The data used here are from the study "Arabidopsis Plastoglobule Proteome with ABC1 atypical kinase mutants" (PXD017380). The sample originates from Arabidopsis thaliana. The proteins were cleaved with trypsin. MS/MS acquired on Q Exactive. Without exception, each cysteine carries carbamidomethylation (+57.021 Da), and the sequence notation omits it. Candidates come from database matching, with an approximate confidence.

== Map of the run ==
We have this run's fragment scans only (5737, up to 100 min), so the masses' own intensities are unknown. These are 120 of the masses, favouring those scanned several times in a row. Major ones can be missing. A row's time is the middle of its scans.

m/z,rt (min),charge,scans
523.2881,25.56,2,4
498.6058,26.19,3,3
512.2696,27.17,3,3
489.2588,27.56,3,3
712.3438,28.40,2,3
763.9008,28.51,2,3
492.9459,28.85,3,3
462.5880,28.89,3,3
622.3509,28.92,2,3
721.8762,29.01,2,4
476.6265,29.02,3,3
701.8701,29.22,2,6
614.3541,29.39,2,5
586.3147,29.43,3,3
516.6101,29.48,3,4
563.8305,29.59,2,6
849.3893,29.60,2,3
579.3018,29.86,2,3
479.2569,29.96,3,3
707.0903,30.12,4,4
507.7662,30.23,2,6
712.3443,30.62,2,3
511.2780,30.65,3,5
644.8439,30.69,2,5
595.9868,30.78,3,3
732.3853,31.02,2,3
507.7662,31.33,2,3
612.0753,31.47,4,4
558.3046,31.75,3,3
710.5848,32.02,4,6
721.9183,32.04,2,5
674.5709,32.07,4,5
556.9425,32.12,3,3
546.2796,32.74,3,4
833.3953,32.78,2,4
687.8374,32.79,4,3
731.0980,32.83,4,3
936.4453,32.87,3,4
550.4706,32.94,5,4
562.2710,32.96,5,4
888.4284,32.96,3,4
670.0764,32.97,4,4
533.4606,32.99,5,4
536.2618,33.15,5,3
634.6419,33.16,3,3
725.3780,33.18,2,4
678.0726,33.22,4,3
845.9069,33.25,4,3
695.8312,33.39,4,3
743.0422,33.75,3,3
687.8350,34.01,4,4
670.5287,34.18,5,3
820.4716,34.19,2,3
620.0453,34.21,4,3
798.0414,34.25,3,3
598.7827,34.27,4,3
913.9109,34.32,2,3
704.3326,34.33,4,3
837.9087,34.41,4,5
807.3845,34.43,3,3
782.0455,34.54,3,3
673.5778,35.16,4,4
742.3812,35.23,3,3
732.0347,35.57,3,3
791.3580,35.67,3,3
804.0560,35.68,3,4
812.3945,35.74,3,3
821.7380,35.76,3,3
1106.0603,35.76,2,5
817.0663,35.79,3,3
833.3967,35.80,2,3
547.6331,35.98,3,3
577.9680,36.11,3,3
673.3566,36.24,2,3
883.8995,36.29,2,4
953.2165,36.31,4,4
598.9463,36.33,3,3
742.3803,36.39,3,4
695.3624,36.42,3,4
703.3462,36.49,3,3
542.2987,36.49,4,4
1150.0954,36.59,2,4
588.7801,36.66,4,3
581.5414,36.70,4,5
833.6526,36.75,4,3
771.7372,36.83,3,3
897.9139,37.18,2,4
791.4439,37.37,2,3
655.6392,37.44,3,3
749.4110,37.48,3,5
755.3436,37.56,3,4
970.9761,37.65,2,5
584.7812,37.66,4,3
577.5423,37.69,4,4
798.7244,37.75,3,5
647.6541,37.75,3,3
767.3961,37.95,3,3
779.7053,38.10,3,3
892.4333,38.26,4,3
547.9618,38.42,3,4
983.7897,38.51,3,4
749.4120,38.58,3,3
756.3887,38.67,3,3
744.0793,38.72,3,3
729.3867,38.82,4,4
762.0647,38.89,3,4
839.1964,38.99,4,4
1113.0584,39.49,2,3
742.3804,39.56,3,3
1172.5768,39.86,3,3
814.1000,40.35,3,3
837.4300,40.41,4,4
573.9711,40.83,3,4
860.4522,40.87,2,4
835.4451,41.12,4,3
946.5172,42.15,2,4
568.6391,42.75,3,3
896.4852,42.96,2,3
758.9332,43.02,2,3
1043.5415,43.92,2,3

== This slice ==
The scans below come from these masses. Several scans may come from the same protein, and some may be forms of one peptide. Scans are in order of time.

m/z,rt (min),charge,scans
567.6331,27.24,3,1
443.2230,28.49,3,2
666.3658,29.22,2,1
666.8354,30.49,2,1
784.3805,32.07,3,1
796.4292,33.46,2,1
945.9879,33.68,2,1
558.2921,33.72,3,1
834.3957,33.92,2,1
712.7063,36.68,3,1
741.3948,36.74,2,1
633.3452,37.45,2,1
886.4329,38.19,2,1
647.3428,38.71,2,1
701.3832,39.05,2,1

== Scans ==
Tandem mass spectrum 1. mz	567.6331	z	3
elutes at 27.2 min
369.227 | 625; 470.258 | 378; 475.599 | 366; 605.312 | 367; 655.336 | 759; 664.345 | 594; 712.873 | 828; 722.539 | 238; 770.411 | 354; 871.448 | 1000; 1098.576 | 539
Candidate sequences:
1. YLPTQQVTYHTPPR (fairly confident, 90%)
Protein: D-alanine-D-alanine ligase family (At3g08840, A0A1I9LPE3)
Peak assignments: y3 at 369.23, y7 at 871.45, y9 at 1098.58, y11^2 at 664.35, y12^2 at 712.87, y10-NH3^2 at 605.31, y11-H2O^2 at 655.34

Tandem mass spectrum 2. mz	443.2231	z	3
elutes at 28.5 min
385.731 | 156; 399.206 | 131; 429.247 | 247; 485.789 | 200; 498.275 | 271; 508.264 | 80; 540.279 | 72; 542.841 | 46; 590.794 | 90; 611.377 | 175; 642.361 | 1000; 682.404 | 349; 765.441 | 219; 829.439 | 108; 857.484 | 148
Candidate sequences:
1. FTSYM[+15.9949]ALVHSR (confident, 99%)
Protein: Glutamate synthase 1 [NADH], chloroplastic (GLT1, Q9LV03)
Peak assignments: y3 at 399.21, y4 at 498.28, y6 at 682.40, y7 at 829.44, y9^2 at 540.28, y10^2 at 590.79, y7-CH4SO at 765.44

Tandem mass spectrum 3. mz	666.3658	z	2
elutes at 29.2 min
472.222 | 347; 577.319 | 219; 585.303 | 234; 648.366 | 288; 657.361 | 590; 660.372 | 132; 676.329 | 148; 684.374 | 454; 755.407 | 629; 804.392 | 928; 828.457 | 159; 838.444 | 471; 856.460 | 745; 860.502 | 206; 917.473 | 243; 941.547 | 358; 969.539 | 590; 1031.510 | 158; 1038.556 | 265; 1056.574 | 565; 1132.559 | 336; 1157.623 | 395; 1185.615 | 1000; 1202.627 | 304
Candidate sequences:
1. AREDLVATLSEK (confident, 99%)
Protein: Alanine--tRNA ligase, chloroplastic/mitochondrial (EMB86, Q9FFC7)
Peak assignments: y5 at 577.32, y6 at 648.37, y8 at 860.50, b4 at 472.22, b5 at 585.30, b6 at 684.37, b7 at 755.41, b8 at 856.46, b9 at 969.54, b10 at 1056.57, b11 at 1185.62, b8-H2O at 838.44, b10-H2O at 1038.56, a8 at 828.46, a9 at 941.55, a11 at 1157.62, prec-H2O^2 at 657.36

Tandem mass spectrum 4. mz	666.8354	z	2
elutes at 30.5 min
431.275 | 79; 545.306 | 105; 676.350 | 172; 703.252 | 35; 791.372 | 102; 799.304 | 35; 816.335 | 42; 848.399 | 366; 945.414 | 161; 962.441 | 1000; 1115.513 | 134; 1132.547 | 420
Candidate sequences:
1. SLGINGDMNGNLK (confident, 99%)
Protein: Alanine--tRNA ligase, chloroplastic/mitochondrial (EMB86, Q9FFC7)
Peak assignments: y5 at 545.31, y6 at 676.35, y7 at 791.37, y8 at 848.40, y9 at 962.44, y11 at 1132.55, y9-NH3 at 945.41, y11-NH3 at 1115.51

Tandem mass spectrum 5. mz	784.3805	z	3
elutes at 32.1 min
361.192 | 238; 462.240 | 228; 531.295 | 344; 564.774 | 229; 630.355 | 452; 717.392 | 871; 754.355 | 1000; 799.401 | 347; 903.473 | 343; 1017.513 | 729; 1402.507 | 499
Candidate sequences:
1. IGPGHYEPPNGSQNWSVAVEGR (fairly confident, 90%)
Protein: Alpha-amylase 3, chloroplastic (AMY3, Q94A41)
Peak assignments: y5 at 531.30, y6 at 630.36, y7 at 717.39, y8 at 903.47, y9 at 1017.51, y15^2 at 799.40, b5 at 462.24, b7 at 754.36, y10-NH3^2 at 564.77

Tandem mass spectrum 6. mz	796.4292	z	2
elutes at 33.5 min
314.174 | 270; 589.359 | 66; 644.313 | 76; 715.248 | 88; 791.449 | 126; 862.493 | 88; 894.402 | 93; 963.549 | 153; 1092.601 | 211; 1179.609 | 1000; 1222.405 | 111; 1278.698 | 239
Candidate sequences:
1. EALVSETATTSIELK (fairly confident, 90%)
Protein: Leucine--tRNA ligase, chloroplastic/mitochondrial (EMB2369, Q9XEA0)
Peak assignments: y5 at 589.36, y7 at 791.45, y8 at 862.49, y9 at 963.55, y10 at 1092.60, y11 at 1179.61, y12 at 1278.70, b3 at 314.17

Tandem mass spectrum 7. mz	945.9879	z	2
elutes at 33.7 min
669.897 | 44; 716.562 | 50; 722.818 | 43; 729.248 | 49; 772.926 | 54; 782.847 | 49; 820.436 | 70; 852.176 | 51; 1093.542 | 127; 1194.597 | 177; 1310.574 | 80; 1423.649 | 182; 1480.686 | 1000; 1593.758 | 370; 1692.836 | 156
Candidate sequences:
1. LLAIGCSDNSLSIWDVK (tentative, 60%)
Protein: Transducin family protein / WD-40 repeat family protein (C24_LOCUS16843, A0A5S9XQU8), if the peptide is right
Peak assignments: y12 at 1423.65, y13 at 1480.69, y14 at 1593.76

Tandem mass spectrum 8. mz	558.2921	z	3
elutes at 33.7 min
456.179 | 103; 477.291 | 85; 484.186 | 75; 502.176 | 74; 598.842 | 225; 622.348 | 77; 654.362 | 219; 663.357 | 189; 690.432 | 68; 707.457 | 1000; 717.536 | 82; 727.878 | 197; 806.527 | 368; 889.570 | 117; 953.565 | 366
Candidate sequences:
1. AFEEGWM[+15.9949]VPRPPLK (fairly confident, 90%)
Protein: Glutamate synthase 1 [NADH], chloroplastic (GLT1, Q9LV03)
Peak assignments: y6 at 707.46, y7 at 806.53, y8 at 953.57, y8^2 at 477.29, y10^2 at 598.84, y11^2 at 663.36, y12^2 at 727.88, y6-NH3 at 690.43, y8-CH4SO at 889.57, y11-H2O^2 at 654.36

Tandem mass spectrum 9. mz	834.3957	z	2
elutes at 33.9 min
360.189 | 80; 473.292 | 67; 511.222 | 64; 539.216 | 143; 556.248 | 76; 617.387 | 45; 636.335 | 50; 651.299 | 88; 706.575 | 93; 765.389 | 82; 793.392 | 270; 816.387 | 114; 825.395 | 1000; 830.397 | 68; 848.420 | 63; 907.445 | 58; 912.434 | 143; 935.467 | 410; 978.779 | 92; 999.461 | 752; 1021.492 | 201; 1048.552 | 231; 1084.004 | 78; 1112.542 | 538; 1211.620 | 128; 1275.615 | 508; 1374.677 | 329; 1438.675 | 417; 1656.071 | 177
Candidate sequences:
1. QTYYLSM[+15.9949]EYLQGR (confident, 99%)
Protein: Alpha-glucan phosphorylase 2, cytosolic (PHS2, Q9SD76)
Peak assignments: y4 at 473.29, y5 at 636.34, y6 at 765.39, y7 at 912.43, y8 at 999.46, y9 at 1112.54, y10 at 1275.62, y11 at 1438.68, b4 at 556.25, y8-CH4SO at 935.47, y9-CH4SO at 1048.55, y10-CH4SO at 1211.62, y11-CH4SO at 1374.68, b4-NH3 at 539.22, prec-H2O^2 at 825.40, YLSM[+15.9949] internal at 511.22

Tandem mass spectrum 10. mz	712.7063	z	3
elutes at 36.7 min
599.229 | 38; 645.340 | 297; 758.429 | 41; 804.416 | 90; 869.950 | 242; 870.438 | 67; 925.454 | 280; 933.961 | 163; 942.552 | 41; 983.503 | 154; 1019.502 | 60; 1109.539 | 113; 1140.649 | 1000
Candidate sequences:
1. VAVQMNDTHPTLAIPELMR (fairly confident, 90%)
Protein: Alpha-glucan phosphorylase 2, cytosolic (PHS2, Q9SD76)
Peak assignments: y5 at 645.34, y6 at 758.43, y8 at 942.55, y10 at 1140.65, y14^2 at 804.42, y15^2 at 869.95, y16^2 at 933.96, y17^2 at 983.50, y16-NH3^2 at 925.45

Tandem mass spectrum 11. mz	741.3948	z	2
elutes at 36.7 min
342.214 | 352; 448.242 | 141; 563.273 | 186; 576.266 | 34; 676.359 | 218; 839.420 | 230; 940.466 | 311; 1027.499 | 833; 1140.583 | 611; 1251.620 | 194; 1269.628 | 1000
Candidate sequences:
1. VIELSTYIDSDVK (confident, 99%)
Protein: Alanine--tRNA ligase, chloroplastic/mitochondrial (EMB86, Q9FFC7)
Peak assignments: y4 at 448.24, y5 at 563.27, y6 at 676.36, y7 at 839.42, y8 at 940.47, y9 at 1027.50, y10 at 1140.58, y11 at 1269.63, y11-H2O at 1251.62

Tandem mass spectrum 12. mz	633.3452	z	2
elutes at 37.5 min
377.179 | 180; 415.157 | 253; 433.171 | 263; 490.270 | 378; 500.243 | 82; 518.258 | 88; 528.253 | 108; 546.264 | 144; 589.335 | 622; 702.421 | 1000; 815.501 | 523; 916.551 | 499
Candidate sequences:
1. EGYTLLVLSDR (confident, 99%)
Protein: Glutamate synthase 1 [NADH], chloroplastic (GLT1, Q9LV03)
Peak assignments: y3 at 377.18, y4 at 490.27, y5 at 589.34, y6 at 702.42, y7 at 815.50, y8 at 916.55, b4-H2O at 433.17, b5-H2O at 546.26

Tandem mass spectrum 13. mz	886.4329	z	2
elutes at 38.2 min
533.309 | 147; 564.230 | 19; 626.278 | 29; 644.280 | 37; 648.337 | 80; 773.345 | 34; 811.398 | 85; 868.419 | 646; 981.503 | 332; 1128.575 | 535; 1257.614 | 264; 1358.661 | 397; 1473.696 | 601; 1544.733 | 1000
Candidate sequences:
1. NIADTEFLGYDSLSAR (confident, 99%)
Protein: Alanine--tRNA ligase, chloroplastic/mitochondrial (EMB86, Q9FFC7)
Peak assignments: y5 at 533.31, y6 at 648.34, y7 at 811.40, y8 at 868.42, y9 at 981.50, y10 at 1128.58, y11 at 1257.61, y12 at 1358.66, y13 at 1473.70, y14 at 1544.73, b6-H2O at 626.28, b7-H2O at 773.35

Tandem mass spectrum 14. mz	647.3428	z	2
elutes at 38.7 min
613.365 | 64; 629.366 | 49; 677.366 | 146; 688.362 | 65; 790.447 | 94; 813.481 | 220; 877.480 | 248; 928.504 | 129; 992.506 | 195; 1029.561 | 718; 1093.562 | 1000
Candidate sequences:
1. TVTDSLEM[+15.9949]LIR (confident, 99%)
Protein: Glutamate synthase 1 [NADH], chloroplastic (GLT1, Q9LV03)
Peak assignments: y5 at 677.37, y6 at 790.45, y7 at 877.48, y8 at 992.51, y9 at 1093.56, y5-CH4SO at 613.37, y7-CH4SO at 813.48, y8-CH4SO at 928.50, y9-CH4SO at 1029.56

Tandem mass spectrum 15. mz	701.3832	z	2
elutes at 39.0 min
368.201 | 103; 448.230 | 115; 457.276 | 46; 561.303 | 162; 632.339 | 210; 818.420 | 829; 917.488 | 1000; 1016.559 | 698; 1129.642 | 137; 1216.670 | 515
Candidate sequences:
1. GQSLVVWAISEGR (confident, 99%)
Protein: Glutamate synthase 1 [NADH], chloroplastic (GLT1, Q9LV03)
Peak assignments: y5 at 561.30, y6 at 632.34, y7 at 818.42, y8 at 917.49, y9 at 1016.56, y10 at 1129.64, y11 at 1216.67

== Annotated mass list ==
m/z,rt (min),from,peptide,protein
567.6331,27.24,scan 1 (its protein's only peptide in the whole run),YLPTQQVTYHTPPR,D-alanine-D-alanine ligase family (A0A1I9LPE3) (rests on one peptide)
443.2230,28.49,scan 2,FTSYM[+15.9949]ALVHSR,GLT1
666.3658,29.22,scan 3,AREDLVATLSEK,EMB86
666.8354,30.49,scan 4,SLGINGDMNGNLK,EMB86
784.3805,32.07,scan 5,IGPGHYEPPNGSQNWSVAVEGR,AMY3
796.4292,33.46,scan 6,EALVSETATTSIELK,EMB2369
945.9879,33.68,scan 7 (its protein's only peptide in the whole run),LLAIGCSDNSLSIWDVK (uncertain),"Transducin family protein / WD-40 repeat family protein (A0A5S9XQU8), if the peptide is right (rests on one peptide)"
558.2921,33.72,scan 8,AFEEGWM[+15.9949]VPRPPLK,GLT1
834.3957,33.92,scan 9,QTYYLSM[+15.9949]EYLQGR,PHS2
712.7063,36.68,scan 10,VAVQMNDTHPTLAIPELMR,PHS2
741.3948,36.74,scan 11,VIELSTYIDSDVK,EMB86
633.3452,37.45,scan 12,EGYTLLVLSDR,GLT1
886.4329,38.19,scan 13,NIADTEFLGYDSLSAR,EMB86
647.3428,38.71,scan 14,TVTDSLEM[+15.9949]LIR,GLT1
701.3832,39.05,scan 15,GQSLVVWAISEGR,GLT1

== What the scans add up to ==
- Scans 2, 8, 12, 14 and 15: 5 peptides of Glutamate synthase 1 [NADH], chloroplastic (GLT1, Q9LV03). These scans cover residues 133-143, 322-332, 744-754, 1829-1842 and 2161-2173 of its 2208 residues.
- Scans 3, 4, 11 and 13: 4 peptides of Alanine--tRNA ligase, chloroplastic/mitochondrial (EMB86, Q9FFC7). These scans cover residues 388-400, 411-423, 537-552 and 965-976 of its 978 residues.
- Scans 9 and 10: 2 peptides of Alpha-glucan phosphorylase 2, cytosolic (PHS2, Q9SD76). These scans cover residues 84-96 and 335-353 of its 841 residues.